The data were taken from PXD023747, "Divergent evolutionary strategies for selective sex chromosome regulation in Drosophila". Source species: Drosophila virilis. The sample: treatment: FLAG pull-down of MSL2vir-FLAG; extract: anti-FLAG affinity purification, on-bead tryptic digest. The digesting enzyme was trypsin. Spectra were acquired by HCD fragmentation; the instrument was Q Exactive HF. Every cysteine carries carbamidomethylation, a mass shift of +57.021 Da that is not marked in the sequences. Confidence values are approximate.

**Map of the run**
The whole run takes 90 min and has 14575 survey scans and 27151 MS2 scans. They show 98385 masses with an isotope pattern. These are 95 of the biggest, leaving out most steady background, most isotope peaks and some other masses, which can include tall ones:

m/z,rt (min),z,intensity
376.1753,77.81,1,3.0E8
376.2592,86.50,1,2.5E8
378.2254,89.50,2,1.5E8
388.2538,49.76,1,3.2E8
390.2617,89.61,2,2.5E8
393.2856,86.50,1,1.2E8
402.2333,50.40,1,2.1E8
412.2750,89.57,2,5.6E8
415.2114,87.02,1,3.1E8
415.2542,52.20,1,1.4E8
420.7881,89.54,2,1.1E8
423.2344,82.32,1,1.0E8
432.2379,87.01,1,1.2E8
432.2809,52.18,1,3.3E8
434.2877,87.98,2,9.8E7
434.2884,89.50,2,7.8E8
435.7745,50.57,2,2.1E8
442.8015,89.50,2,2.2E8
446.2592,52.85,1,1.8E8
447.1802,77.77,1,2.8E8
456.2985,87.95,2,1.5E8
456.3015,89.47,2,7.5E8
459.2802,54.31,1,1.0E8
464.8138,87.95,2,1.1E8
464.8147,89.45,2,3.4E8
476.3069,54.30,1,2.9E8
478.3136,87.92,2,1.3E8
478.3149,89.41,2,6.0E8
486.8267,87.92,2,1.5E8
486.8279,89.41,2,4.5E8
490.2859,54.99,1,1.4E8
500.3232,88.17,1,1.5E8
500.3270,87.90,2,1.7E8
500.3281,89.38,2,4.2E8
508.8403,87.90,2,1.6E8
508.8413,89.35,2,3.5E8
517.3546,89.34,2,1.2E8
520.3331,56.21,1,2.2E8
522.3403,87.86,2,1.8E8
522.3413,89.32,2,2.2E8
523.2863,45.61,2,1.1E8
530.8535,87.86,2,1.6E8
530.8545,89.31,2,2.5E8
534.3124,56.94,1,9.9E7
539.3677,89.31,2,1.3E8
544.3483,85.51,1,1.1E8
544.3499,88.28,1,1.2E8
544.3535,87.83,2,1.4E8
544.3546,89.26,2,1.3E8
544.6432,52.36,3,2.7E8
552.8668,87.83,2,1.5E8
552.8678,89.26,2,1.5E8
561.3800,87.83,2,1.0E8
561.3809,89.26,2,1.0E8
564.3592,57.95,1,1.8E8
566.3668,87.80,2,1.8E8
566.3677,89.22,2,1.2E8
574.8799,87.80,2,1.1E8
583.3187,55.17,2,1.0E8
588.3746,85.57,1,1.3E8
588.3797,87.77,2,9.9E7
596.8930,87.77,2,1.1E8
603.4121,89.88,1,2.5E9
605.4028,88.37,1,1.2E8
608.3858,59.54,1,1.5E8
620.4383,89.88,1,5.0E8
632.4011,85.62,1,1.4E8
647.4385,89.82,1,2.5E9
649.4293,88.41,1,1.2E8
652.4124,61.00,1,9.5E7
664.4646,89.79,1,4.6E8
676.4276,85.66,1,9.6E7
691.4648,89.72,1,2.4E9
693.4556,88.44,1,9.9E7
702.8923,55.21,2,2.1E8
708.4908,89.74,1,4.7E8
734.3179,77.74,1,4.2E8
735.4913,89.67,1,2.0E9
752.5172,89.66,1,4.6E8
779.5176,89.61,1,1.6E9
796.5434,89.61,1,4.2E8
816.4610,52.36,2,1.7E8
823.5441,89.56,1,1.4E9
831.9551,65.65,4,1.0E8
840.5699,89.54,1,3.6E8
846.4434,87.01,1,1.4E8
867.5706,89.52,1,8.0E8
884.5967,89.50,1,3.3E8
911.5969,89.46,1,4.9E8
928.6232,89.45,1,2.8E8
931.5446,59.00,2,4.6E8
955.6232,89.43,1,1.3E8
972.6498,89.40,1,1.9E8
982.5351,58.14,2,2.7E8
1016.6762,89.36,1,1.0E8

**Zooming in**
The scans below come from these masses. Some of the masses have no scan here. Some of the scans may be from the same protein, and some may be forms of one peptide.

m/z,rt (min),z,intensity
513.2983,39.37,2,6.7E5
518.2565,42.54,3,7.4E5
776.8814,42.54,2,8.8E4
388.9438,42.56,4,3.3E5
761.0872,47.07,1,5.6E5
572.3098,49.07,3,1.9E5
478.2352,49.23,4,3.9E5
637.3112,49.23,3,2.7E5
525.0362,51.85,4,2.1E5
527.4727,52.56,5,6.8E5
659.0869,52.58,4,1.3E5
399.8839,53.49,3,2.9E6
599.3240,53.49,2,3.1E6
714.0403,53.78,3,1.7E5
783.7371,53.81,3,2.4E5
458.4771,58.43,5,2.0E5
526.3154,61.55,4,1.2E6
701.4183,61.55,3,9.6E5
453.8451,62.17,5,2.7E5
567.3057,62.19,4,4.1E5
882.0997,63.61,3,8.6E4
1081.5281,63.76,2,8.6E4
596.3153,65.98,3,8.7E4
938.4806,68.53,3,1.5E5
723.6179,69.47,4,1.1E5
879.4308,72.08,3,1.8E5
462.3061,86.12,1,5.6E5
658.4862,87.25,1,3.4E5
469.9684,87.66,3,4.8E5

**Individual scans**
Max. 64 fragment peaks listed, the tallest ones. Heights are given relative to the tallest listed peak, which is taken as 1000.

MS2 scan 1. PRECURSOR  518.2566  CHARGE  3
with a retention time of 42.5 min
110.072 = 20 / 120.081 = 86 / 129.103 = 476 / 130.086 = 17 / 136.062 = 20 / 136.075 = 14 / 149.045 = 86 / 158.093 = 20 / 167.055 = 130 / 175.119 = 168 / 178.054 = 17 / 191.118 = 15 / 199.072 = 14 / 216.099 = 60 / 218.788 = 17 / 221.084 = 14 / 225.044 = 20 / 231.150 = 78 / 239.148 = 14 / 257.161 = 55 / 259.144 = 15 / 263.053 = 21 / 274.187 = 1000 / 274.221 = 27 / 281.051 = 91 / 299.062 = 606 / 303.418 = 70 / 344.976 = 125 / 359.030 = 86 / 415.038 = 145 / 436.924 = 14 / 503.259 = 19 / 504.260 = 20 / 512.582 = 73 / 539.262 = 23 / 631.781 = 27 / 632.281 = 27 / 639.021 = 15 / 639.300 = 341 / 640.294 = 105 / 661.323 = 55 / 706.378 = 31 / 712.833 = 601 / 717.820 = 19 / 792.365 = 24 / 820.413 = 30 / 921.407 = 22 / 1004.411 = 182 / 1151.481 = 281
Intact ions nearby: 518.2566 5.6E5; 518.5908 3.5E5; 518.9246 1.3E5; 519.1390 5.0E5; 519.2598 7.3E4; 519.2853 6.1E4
Assignments: 175.119: y1, 274.187: y2, 503.259: y4, 661.323: y6, 792.365: y7, 921.407: y8, 539.262: y9(2+), 639.300: y11(2+), 712.833: y12(2+), 640.294: b11(2+), 158.093: y1-NH3, 257.161: y2-NH3, 259.144: b2-NH3, 631.781: b11-NH3(2+), 512.582: precursor-NH3(3+), 216.099: internal TN, 504.260: internal FAER, 120.081: imm. F, 632.281: b11-NH3(2+)+i
Rank 1: KFAEREMGTNDVR
P(correct): 99%
From: Large ribosomal subunit protein eL31 (Dvir\RpL31, B4LJ22)

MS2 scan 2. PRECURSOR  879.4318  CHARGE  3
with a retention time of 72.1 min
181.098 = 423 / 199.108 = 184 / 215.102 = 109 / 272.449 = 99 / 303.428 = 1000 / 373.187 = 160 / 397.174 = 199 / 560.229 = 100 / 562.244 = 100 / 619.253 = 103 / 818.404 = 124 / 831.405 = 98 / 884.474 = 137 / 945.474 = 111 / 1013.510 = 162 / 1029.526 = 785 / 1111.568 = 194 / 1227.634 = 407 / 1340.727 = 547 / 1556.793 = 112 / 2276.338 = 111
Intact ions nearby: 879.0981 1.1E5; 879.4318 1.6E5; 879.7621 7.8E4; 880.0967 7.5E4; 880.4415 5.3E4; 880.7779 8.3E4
Assignments: 884.474: y7, 1013.510: y8, 1227.634: y10, 1340.727: y11, 945.474: y16(2+), 1029.526: y18(2+), 397.174: b4-H2O, 560.229: b5-H2O, 181.098: internal PT-H2O, 199.108: internal PT, 215.102: internal DV, 373.187: internal PAGF, 619.253: internal PAGFMD
Rank 1: TDPTYPAGFMDVITIEKTGEFFR as its M+1 isotope
P(correct): 90%
From: 40S ribosomal protein S4 (Dvir\GJ13462, B4LC10)

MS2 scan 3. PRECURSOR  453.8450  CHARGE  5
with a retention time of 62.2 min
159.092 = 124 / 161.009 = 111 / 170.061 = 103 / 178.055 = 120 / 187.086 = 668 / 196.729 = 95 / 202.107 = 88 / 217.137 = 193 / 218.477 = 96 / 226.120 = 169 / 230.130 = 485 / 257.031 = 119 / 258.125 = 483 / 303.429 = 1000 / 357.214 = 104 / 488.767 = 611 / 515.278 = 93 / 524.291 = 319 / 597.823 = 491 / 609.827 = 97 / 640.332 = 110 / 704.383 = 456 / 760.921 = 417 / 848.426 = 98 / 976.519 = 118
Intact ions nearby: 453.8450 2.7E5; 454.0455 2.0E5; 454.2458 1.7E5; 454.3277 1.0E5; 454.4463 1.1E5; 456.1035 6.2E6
Assignments: 976.519: y9, 488.767: y9(2+), 524.291: y10(2+), 597.823: y11(2+), 704.383: y14(2+), 760.921: y15(2+), 258.125: b2, 609.827: b11(2+), 515.278: y10-H2O(2+), 230.130: a2, 357.214: internal LDK, 159.092: imm. W
Rank 1: AWMLDKLGGVFAPRPSTGPHK
P(correct): 90%
From: 40S ribosomal protein S4 (Dvir\GJ13462, B4LC10)

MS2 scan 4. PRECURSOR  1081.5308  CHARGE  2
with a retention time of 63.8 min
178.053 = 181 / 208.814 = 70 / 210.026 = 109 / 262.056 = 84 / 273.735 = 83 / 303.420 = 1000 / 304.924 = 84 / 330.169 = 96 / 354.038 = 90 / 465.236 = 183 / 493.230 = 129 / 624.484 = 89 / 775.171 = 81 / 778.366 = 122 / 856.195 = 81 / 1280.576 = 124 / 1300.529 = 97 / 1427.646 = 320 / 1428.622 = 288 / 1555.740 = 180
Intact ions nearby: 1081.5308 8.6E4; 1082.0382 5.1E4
Assignments: 1280.576: y12, 1427.646: y13, 1555.740: y14, 778.366: y14(2+), 330.169: b3, 493.230: b4, 465.236: a4
Rank 1: ITDYIKFDSGNLCMITGGR as its M+1 isotope
P(correct): 90%
From: 40S ribosomal protein S4 (Dvir\GJ13462, B4LC10)

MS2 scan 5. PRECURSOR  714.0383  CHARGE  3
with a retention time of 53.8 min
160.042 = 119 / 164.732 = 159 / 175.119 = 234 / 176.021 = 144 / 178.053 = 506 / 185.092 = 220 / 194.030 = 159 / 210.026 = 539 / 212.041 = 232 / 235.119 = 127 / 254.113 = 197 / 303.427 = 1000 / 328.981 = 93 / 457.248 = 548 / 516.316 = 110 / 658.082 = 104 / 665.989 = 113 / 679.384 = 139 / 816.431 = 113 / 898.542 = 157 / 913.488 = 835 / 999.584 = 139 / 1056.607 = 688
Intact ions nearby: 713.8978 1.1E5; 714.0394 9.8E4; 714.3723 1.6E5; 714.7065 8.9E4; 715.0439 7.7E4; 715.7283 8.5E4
Assignments: 175.119: y1, 516.316: y4, 679.384: y5, 816.431: y6, 913.488: y7, 457.248: y7(2+), 185.092: b3-NH3(2+)
Rank 1: KQEEKVEDGALPHYLLDR
P(correct): 90%
From: Ribosome biogenesis protein NSA2 homolog (Dvir\GJ21832, B4LR27)

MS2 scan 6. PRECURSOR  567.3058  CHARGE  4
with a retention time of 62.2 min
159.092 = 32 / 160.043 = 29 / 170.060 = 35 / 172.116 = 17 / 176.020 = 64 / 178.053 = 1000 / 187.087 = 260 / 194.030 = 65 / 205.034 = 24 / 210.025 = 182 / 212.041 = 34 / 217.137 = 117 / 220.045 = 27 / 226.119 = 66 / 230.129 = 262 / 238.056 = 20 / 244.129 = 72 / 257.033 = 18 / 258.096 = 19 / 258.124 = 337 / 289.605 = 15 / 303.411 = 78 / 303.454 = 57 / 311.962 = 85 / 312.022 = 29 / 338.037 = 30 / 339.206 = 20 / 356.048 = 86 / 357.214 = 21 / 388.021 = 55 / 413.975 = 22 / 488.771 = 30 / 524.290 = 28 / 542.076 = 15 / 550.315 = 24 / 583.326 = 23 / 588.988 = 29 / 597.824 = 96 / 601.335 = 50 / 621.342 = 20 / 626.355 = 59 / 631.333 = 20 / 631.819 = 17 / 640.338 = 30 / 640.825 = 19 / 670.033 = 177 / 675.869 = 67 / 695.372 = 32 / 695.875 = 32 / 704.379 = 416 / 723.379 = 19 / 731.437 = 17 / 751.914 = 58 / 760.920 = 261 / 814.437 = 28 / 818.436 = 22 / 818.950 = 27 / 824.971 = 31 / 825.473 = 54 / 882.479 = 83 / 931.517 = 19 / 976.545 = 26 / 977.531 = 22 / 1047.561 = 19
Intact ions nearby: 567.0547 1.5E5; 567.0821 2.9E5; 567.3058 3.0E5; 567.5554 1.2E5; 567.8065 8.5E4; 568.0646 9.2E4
Assignments: 723.379: y7, 488.771: y9(2+), 524.290: y10(2+), 597.824: y11(2+), 675.869: y13(2+), 704.379: y14(2+), 760.920: y15(2+), 824.971: y16(2+), 550.315: y16(3+), 882.479: y17(2+), 626.355: y18(3+), 670.033: y19(3+), 258.124: b2, 695.372: y14-H2O(2+), 751.914: y15-H2O(2+), 230.129: a2, 244.129: internal DK, 357.214: internal LDK, 159.092: imm. W, 695.875: y14-H2O(2+)+i, 825.473: y16(2+)+i
Rank 1: AWMLDKLGGVFAPRPSTGPHK as its M+1 isotope
P(correct): 99%
From: 40S ribosomal protein S4 (Dvir\GJ13462, B4LC10)

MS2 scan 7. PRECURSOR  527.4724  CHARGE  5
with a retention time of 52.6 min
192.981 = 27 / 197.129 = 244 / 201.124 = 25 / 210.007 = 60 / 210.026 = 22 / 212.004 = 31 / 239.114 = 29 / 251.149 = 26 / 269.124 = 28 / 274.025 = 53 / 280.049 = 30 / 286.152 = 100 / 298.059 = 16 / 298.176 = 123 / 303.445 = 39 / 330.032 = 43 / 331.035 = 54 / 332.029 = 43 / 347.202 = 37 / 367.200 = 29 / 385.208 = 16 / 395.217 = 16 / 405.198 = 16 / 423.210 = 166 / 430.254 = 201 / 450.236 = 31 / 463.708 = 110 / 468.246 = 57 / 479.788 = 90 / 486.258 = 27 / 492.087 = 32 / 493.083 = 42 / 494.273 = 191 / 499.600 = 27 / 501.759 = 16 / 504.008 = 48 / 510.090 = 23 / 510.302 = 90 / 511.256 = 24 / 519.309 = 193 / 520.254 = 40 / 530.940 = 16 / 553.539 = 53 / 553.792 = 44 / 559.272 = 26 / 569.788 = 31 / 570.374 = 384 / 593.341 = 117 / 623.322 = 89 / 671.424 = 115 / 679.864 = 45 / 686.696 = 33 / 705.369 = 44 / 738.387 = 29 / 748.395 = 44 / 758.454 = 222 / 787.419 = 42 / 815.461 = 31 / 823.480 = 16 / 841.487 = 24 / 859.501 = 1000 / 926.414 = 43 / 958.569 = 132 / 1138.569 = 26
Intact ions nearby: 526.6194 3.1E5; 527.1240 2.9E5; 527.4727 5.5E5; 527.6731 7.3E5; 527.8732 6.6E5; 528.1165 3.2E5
Assignments: 347.202: y3, 494.273: y4, 593.341: y5, 787.419: y7, 501.759: y9(2+), 559.272: y10(2+), 623.322: y11(2+), 679.864: y12(2+), 748.395: y13(2+), 705.369: y19(3+), 286.152: b2, 423.210: b3, 926.414: b8, 463.708: b8(2+), 1138.569: b10, 569.788: b10(2+), 385.208: y7-H2O(2+), 269.124: b2-NH3, 405.198: b3-H2O, 395.217: a3
Rank 1: ERHPGSFDIVHIKDSQGHVFATR
P(correct): 99%
From: 40S ribosomal protein S4 (Dvir\GJ13462, B4LC10)

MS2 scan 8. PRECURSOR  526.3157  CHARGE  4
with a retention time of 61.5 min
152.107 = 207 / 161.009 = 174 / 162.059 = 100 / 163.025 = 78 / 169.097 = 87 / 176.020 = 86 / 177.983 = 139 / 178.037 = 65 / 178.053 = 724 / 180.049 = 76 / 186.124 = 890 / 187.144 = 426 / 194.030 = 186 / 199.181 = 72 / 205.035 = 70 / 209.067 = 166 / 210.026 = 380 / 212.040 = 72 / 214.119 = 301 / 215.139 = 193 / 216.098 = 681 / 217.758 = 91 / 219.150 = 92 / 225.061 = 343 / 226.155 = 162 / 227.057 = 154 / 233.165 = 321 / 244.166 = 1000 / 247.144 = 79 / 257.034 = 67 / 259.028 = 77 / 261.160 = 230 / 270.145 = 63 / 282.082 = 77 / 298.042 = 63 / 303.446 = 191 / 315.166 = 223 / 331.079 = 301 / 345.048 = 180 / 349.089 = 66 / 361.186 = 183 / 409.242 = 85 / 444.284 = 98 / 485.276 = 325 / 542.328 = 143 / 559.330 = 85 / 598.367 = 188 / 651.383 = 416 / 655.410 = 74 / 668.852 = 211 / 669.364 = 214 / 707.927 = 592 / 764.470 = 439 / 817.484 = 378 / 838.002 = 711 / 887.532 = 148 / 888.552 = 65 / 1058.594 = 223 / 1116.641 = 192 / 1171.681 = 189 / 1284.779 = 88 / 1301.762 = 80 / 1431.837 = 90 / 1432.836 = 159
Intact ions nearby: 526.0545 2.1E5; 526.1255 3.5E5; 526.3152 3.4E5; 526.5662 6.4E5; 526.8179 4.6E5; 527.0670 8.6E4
Assignments: 244.166: y2, 444.284: y4, 817.484: y7, 409.242: y7(2+), 1116.641: y10, 1301.762: y12, 651.383: y12(2+), 707.927: y13(2+), 764.470: y14(2+), 838.002: y15(2+), 887.532: y16(2+), 215.139: b2, 226.155: y2-H2O, 187.144: a2, 315.166: internal TNV, 361.186: internal NVF
Rank 1: LTNVFIIGKGNKPYISLPK
P(correct): 99%
From: 40S ribosomal protein S4 (Dvir\GJ13462, B4LC10)

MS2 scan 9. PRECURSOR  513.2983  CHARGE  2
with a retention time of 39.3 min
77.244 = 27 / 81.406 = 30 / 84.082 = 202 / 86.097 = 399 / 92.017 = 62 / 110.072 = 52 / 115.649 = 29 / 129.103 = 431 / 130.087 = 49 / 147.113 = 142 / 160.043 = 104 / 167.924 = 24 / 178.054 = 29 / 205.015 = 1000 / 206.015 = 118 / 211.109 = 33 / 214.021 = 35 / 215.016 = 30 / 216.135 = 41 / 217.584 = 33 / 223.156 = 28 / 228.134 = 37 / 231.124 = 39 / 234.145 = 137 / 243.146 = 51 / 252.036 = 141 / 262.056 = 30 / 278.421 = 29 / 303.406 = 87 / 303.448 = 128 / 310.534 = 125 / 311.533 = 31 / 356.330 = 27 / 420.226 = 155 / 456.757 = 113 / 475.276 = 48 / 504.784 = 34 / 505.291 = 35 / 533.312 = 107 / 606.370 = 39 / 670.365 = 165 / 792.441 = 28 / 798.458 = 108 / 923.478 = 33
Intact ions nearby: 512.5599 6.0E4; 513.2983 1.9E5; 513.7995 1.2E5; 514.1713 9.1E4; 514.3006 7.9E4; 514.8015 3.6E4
Assignments: 147.113: y1, 234.145: y2, 420.226: y3, 533.312: y4, 670.365: y5, 798.458: y6, 456.757: y7(2+), 228.134: b2, 606.370: b5, 792.441: b6, 129.103: y1-H2O, 130.087: y1-NH3, 216.135: y2-H2O, 211.109: b2-NH3, 475.276: b4-H2O, 504.784: precursor-NH3(2+), 84.082: imm. K-NH3, 86.097: imm. L/I, 110.072: imm. H
Rank 1: LNKHIWSK
P(correct): 99%
From: Large ribosomal subunit protein eL31 (Dvir\RpL31, B4LJ22)

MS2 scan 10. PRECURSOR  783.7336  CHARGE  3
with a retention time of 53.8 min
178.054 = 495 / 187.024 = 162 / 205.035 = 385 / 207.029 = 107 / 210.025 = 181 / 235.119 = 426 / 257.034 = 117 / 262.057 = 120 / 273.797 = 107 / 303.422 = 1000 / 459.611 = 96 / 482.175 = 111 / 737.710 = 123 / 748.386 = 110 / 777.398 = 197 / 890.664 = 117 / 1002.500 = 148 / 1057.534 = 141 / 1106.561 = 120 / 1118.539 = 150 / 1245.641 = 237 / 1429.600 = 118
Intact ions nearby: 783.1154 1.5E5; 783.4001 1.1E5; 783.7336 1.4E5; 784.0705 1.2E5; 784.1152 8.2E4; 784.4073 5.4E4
Assignments: 1002.500: y9, 1245.641: y11, 748.386: y13(2+), 1057.534: y19(2+), 737.710: y20(3+), 235.119: b2, 777.398: precursor-H2O(3+)
Rank 1: HPGSFDIVHIKDSQGHVFATR as its M+1 isotope
P(correct): 60%
Other contenders: none of these (40%)
From: 40S ribosomal protein S4 (Dvir\GJ13462, B4LC10), if the peptide is right

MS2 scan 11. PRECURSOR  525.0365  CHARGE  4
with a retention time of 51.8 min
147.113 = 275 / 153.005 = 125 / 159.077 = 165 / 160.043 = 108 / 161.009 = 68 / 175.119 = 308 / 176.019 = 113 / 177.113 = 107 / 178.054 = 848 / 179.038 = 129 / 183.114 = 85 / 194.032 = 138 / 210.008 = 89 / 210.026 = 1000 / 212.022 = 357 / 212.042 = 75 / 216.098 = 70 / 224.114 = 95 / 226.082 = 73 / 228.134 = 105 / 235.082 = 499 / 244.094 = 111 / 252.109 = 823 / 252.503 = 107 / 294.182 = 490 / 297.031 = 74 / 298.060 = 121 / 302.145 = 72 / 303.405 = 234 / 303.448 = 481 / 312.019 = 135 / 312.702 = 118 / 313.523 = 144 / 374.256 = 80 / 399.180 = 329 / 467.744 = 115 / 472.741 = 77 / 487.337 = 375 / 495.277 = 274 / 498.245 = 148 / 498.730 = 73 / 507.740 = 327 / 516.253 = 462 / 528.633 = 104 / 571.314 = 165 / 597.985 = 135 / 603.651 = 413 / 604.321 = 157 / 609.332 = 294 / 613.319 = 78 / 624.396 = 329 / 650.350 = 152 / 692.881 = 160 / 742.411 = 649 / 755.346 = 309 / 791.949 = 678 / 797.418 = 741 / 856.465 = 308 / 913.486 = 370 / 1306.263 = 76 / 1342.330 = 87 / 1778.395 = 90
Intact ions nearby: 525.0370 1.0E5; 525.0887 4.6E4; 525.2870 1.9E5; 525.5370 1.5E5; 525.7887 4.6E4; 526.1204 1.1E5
Assignments: 175.119: y1, 374.256: y3, 487.337: y4, 624.396: y5, 312.702: y5(2+), 692.881: y11(2+), 742.411: y12(2+), 495.277: y12(3+), 791.949: y13(2+), 856.465: y14(2+), 571.314: y14(3+), 913.486: y15(2+), 609.332: y15(3+), 159.077: b2, 797.418: b8-NH3
Rank 1: SAINEVVTRECTIHLAKR
P(correct): 99%
From: Large ribosomal subunit protein eL31 (Dvir\RpL31, B4LJ22)

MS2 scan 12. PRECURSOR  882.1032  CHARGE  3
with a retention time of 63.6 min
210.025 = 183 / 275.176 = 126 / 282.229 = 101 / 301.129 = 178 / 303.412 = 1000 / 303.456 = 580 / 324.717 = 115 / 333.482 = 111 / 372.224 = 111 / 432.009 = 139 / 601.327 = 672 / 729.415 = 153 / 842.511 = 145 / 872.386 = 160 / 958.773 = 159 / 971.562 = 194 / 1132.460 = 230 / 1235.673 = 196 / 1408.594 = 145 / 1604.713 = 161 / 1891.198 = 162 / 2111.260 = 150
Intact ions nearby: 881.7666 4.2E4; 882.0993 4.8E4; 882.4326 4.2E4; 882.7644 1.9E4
Assignments: 601.327: y5, 729.415: y6, 842.511: y7, 971.562: y8, 1235.673: y10, 301.129: b2, 872.386: b7, 1132.460: b9, 1408.594: b11
Rank 1: HYNQTDLMELYTYELKPTVER as its M+1 isotope
P(correct): 90%
From: DNA helicase (Dvir\GJ10883, B4M466)

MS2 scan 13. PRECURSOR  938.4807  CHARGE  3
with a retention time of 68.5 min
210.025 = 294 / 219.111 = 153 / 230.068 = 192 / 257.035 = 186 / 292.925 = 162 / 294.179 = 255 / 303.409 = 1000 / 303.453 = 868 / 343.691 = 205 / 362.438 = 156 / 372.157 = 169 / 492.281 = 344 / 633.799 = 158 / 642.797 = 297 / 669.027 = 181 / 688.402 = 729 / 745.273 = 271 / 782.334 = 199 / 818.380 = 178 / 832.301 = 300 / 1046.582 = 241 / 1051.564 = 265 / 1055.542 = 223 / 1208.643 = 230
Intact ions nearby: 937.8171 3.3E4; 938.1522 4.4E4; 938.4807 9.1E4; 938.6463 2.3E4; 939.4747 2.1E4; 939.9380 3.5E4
Assignments: 294.179: y2, 492.281: y4, 688.402: y6, 1051.564: y9, 745.273: b6, 832.301: b7, 642.797: b11(2+), 633.799: b11-H2O(2+)
Rank 1: RNDDEDSPNKLYTLVTYVPVPTFK as its M+2 isotope
P(correct): 90%
From: Large ribosomal subunit protein eL31 (Dvir\RpL31, B4LJ22)

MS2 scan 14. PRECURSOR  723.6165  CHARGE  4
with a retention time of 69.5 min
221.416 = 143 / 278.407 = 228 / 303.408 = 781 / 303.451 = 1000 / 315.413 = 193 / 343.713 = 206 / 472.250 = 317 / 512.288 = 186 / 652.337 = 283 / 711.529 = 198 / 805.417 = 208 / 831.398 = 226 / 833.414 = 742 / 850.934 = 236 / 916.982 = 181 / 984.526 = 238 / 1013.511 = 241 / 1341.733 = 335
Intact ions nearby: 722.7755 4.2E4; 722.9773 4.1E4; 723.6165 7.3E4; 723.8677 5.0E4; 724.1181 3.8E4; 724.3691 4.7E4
Assignments: 1013.511: y8, 916.982: y15(2+), 472.250: b4, 833.414: b7, 652.337: b6-H2O, 805.417: a7
Rank 1: VRTDPTYPAGFMDVITIEKTGEFFR as its M+1 isotope
P(correct): 60%
Other contenders: none of these (40%)
From: 40S ribosomal protein S4 (Dvir\GJ13462, B4LC10), if the peptide is right

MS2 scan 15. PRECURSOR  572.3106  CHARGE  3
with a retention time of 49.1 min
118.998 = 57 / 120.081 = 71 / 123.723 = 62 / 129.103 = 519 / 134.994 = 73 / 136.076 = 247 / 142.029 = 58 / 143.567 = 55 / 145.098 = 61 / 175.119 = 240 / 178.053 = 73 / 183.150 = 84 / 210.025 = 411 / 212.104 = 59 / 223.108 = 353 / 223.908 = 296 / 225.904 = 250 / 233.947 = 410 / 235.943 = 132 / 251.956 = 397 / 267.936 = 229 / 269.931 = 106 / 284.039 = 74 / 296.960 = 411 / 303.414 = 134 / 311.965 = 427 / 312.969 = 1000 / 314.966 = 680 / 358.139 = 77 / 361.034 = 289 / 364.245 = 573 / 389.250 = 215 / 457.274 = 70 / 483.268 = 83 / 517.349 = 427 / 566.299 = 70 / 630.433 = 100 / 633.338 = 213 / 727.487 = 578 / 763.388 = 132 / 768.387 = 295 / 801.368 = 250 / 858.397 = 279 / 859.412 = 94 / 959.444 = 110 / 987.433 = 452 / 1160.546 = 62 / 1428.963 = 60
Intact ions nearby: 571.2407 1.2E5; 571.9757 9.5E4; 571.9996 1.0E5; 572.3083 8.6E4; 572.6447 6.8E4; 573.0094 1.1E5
Assignments: 175.119: y1, 389.250: y3, 517.349: y4, 630.433: y5, 727.487: y6, 364.245: y6(2+), 457.274: y8(2+), 801.368: b7, 858.397: b8, 987.433: b9, 145.098: a2, 959.444: a9, 566.299: precursor-NH3(3+)
Rank 1: TAERDIDGEPLKTLR as its M+1 isotope
P(correct): 99%
From: MOSC domain-containing protein (Dvir\GJ21855, B4LNG0)

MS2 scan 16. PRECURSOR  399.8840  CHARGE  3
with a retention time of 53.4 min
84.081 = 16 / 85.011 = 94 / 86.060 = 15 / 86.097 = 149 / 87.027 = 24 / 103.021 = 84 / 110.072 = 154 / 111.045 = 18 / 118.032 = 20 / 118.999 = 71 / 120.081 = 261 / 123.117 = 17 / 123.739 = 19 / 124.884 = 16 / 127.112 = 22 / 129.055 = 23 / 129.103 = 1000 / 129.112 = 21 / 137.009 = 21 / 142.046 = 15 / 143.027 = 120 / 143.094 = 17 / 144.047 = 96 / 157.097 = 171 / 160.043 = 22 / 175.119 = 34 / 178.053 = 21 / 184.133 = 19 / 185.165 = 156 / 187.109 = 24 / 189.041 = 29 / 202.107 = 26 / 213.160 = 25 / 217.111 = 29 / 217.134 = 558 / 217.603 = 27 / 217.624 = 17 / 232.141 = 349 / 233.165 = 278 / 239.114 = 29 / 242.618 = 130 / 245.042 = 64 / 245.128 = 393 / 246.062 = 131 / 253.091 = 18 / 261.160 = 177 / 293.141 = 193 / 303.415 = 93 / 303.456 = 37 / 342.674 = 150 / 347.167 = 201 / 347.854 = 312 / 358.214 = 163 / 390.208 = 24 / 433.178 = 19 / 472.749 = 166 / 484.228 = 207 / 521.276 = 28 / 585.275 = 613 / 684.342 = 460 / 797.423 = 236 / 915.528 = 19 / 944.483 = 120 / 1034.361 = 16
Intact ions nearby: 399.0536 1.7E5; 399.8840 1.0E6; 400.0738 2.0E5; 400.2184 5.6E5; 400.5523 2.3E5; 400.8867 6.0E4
Assignments: 175.119: y1, 232.141: y2, 347.167: y3, 484.228: y4, 242.618: y4(2+), 585.275: y5, 293.141: y5(2+), 684.342: y6, 342.674: y6(2+), 797.423: y7, 944.483: y8, 472.749: y8(2+), 521.276: y9(2+), 347.854: y9(3+), 157.097: b2, 390.208: y7-H2O(2+), 129.103: a2, 185.165: internal LV-CO, 213.160: internal LV, 217.134: internal PF-CO, 233.165: internal FL-CO, 239.114: internal TH, 245.128: internal PF, 253.091: internal HD, 261.160: internal FL, 358.214: internal PFL, 86.097: imm. L/I, 110.072: imm. H, 120.081: imm. F, 129.112: imm. R
Rank 1: GVPFLVTHDGR
P(correct): 99%
From: 40S ribosomal protein S4 (Dvir\GJ13462, B4LC10)

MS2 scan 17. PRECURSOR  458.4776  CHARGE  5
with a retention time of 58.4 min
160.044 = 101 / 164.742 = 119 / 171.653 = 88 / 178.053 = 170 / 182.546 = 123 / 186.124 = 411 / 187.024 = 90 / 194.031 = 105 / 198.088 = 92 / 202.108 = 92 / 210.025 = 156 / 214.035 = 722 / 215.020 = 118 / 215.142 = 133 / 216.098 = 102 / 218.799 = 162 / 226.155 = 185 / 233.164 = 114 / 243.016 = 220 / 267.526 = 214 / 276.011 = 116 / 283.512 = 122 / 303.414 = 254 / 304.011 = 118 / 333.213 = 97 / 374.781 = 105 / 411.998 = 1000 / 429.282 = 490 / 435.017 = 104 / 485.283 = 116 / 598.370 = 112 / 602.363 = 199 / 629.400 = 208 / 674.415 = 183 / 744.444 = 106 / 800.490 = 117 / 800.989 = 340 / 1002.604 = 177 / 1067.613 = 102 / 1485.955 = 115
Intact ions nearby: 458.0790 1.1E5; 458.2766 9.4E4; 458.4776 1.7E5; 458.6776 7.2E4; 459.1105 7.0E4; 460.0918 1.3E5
Assignments: 429.282: y4, 629.400: y6, 1002.604: y9, 800.490: y15(2+), 215.142: b2, 186.124: y2-H2O, 800.989: y15(2+)+i
Rank 1: LTNVFIIGKGNKPYISLPKGK as its M+1 isotope
P(correct): 85%
Other contenders: none of these (15%)
From: 40S ribosomal protein S4 (Dvir\GJ13462, B4LC10)

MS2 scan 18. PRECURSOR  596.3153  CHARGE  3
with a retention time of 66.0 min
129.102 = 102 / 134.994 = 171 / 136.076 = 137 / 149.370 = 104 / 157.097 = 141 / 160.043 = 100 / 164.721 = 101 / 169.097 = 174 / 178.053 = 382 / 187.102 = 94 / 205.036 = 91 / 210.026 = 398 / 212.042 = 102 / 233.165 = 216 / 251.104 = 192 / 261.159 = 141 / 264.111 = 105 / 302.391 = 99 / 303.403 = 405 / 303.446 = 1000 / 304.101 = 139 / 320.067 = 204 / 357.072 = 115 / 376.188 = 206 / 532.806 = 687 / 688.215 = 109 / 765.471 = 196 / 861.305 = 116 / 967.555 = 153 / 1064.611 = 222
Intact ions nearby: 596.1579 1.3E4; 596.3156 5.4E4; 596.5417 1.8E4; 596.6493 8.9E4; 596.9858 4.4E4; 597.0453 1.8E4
Assignments: 765.471: y7, 967.555: y9, 1064.611: y10, 532.806: y10(2+), 261.159: b2, 376.188: b3, 233.165: a2, 136.076: imm. Y
Rank 1: LFDYPSPAMGLHLGLR
P(correct): 90%
From: MOSC domain-containing protein (Dvir\GJ21855, B4LNG0)

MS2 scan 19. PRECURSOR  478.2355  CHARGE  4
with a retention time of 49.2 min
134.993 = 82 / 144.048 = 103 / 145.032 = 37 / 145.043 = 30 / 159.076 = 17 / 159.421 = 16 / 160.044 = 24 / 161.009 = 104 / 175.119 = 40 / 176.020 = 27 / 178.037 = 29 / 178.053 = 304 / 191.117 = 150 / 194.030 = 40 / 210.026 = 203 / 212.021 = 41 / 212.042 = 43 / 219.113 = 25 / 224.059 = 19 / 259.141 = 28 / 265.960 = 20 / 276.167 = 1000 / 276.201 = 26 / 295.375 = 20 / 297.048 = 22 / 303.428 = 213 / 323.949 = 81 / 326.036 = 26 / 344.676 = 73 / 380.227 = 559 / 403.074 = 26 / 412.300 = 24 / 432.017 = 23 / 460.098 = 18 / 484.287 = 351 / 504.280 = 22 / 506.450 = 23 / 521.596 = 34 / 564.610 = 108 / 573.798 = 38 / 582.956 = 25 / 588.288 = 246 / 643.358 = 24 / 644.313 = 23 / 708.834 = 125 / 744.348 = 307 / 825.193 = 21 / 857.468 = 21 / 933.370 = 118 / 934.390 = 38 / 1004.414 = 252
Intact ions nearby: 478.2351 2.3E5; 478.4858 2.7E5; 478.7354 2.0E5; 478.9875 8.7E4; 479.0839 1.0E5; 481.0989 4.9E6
Assignments: 175.119: y1, 276.167: y2, 504.280: y4, 380.227: y6(2+), 573.798: y10(2+), 521.596: y13(3+), 564.610: y14(3+), 588.288: y15(3+), 219.113: b2, 259.141: y2-NH3, 643.358: y5-NH3, 191.117: a2, 159.076: internal GT, 484.287: internal DVRI
Rank 1: FAEREMGTNDVRIDTR
P(correct): 95%
From: Large ribosomal subunit protein eL31 (Dvir\RpL31, B4LJ22)

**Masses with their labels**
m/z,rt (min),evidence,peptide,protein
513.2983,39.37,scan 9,LNKHIWSK,Dvir\RpL31
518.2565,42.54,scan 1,KFAEREMGTNDVR,Dvir\RpL31
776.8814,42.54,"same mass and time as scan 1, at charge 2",KFAEREMGTNDVR,Dvir\RpL31
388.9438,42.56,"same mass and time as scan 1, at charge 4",KFAEREMGTNDVR,Dvir\RpL31
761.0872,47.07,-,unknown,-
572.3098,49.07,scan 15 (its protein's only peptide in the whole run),TAERDIDGEPLKTLR as its M+1 isotope,MOSC domain-containing protein (B4LNG0) (rests on one peptide)
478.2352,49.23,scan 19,FAEREMGTNDVRIDTR,Dvir\RpL31
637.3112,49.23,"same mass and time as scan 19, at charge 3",FAEREMGTNDVRIDTR,Dvir\RpL31
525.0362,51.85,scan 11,SAINEVVTRECTIHLAKR,Dvir\RpL31
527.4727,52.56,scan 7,ERHPGSFDIVHIKDSQGHVFATR,40S ribosomal protein S4 (B4LC10)
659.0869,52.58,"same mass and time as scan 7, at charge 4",ERHPGSFDIVHIKDSQGHVFATR,40S ribosomal protein S4 (B4LC10)
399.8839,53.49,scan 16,GVPFLVTHDGR,40S ribosomal protein S4 (B4LC10)
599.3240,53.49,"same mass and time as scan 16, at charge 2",GVPFLVTHDGR,40S ribosomal protein S4 (B4LC10)
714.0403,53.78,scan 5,KQEEKVEDGALPHYLLDR,Ribosome biogenesis protein NSA2 homolog (B4LR27)
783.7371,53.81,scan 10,HPGSFDIVHIKDSQGHVFATR as its M+1 isotope (uncertain),"40S ribosomal protein S4 (B4LC10), if the peptide is right"
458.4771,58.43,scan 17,LTNVFIIGKGNKPYISLPKGK as its M+1 isotope,40S ribosomal protein S4 (B4LC10)
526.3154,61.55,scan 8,LTNVFIIGKGNKPYISLPK,40S ribosomal protein S4 (B4LC10)
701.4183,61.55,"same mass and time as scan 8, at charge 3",LTNVFIIGKGNKPYISLPK,40S ribosomal protein S4 (B4LC10)
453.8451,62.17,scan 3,AWMLDKLGGVFAPRPSTGPHK,40S ribosomal protein S4 (B4LC10)
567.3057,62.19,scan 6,AWMLDKLGGVFAPRPSTGPHK as its M+1 isotope,40S ribosomal protein S4 (B4LC10)
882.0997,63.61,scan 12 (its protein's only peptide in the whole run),HYNQTDLMELYTYELKPTVER as its M+1 isotope,DNA helicase (B4M466) (rests on one peptide)
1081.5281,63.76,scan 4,ITDYIKFDSGNLCMITGGR as its M+1 isotope,40S ribosomal protein S4 (B4LC10)
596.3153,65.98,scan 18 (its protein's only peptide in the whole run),LFDYPSPAMGLHLGLR,MOSC domain-containing protein (B4LNG0) (rests on one peptide)
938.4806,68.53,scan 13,RNDDEDSPNKLYTLVTYVPVPTFK as its M+2 isotope,Dvir\RpL31
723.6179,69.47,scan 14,VRTDPTYPAGFMDVITIEKTGEFFR as its M+1 isotope (uncertain),"40S ribosomal protein S4 (B4LC10), if the peptide is right"
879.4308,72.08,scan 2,TDPTYPAGFMDVITIEKTGEFFR as its M+1 isotope,40S ribosomal protein S4 (B4LC10)
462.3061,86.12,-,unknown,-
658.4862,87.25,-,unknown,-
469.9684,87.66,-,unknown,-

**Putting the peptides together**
- Scans 1, 9, 11, 13 and 19: 5 peptides of Large ribosomal subunit protein eL31 (Dvir\RpL31, B4LJ22). These scans cover residues 12-29, 48-72 and 89-112 of its 124 residues.
- Scans 2, 3, 4, 6, 7, 8, 16 and 17: 7 peptides of 40S ribosomal protein S4 (Dvir\GJ13462, B4LC10). These scans cover residues 17-37, 78-100, 135-145, 169-187 and 199-242 of its 261 residues. Scans 10 and 14 may belong here too.
- Scans 15 and 18: 2 peptides of MOSC domain-containing protein (Dvir\GJ21855, B4LNG0). These scans cover residues 289-303 and 307-322 of its 338 residues.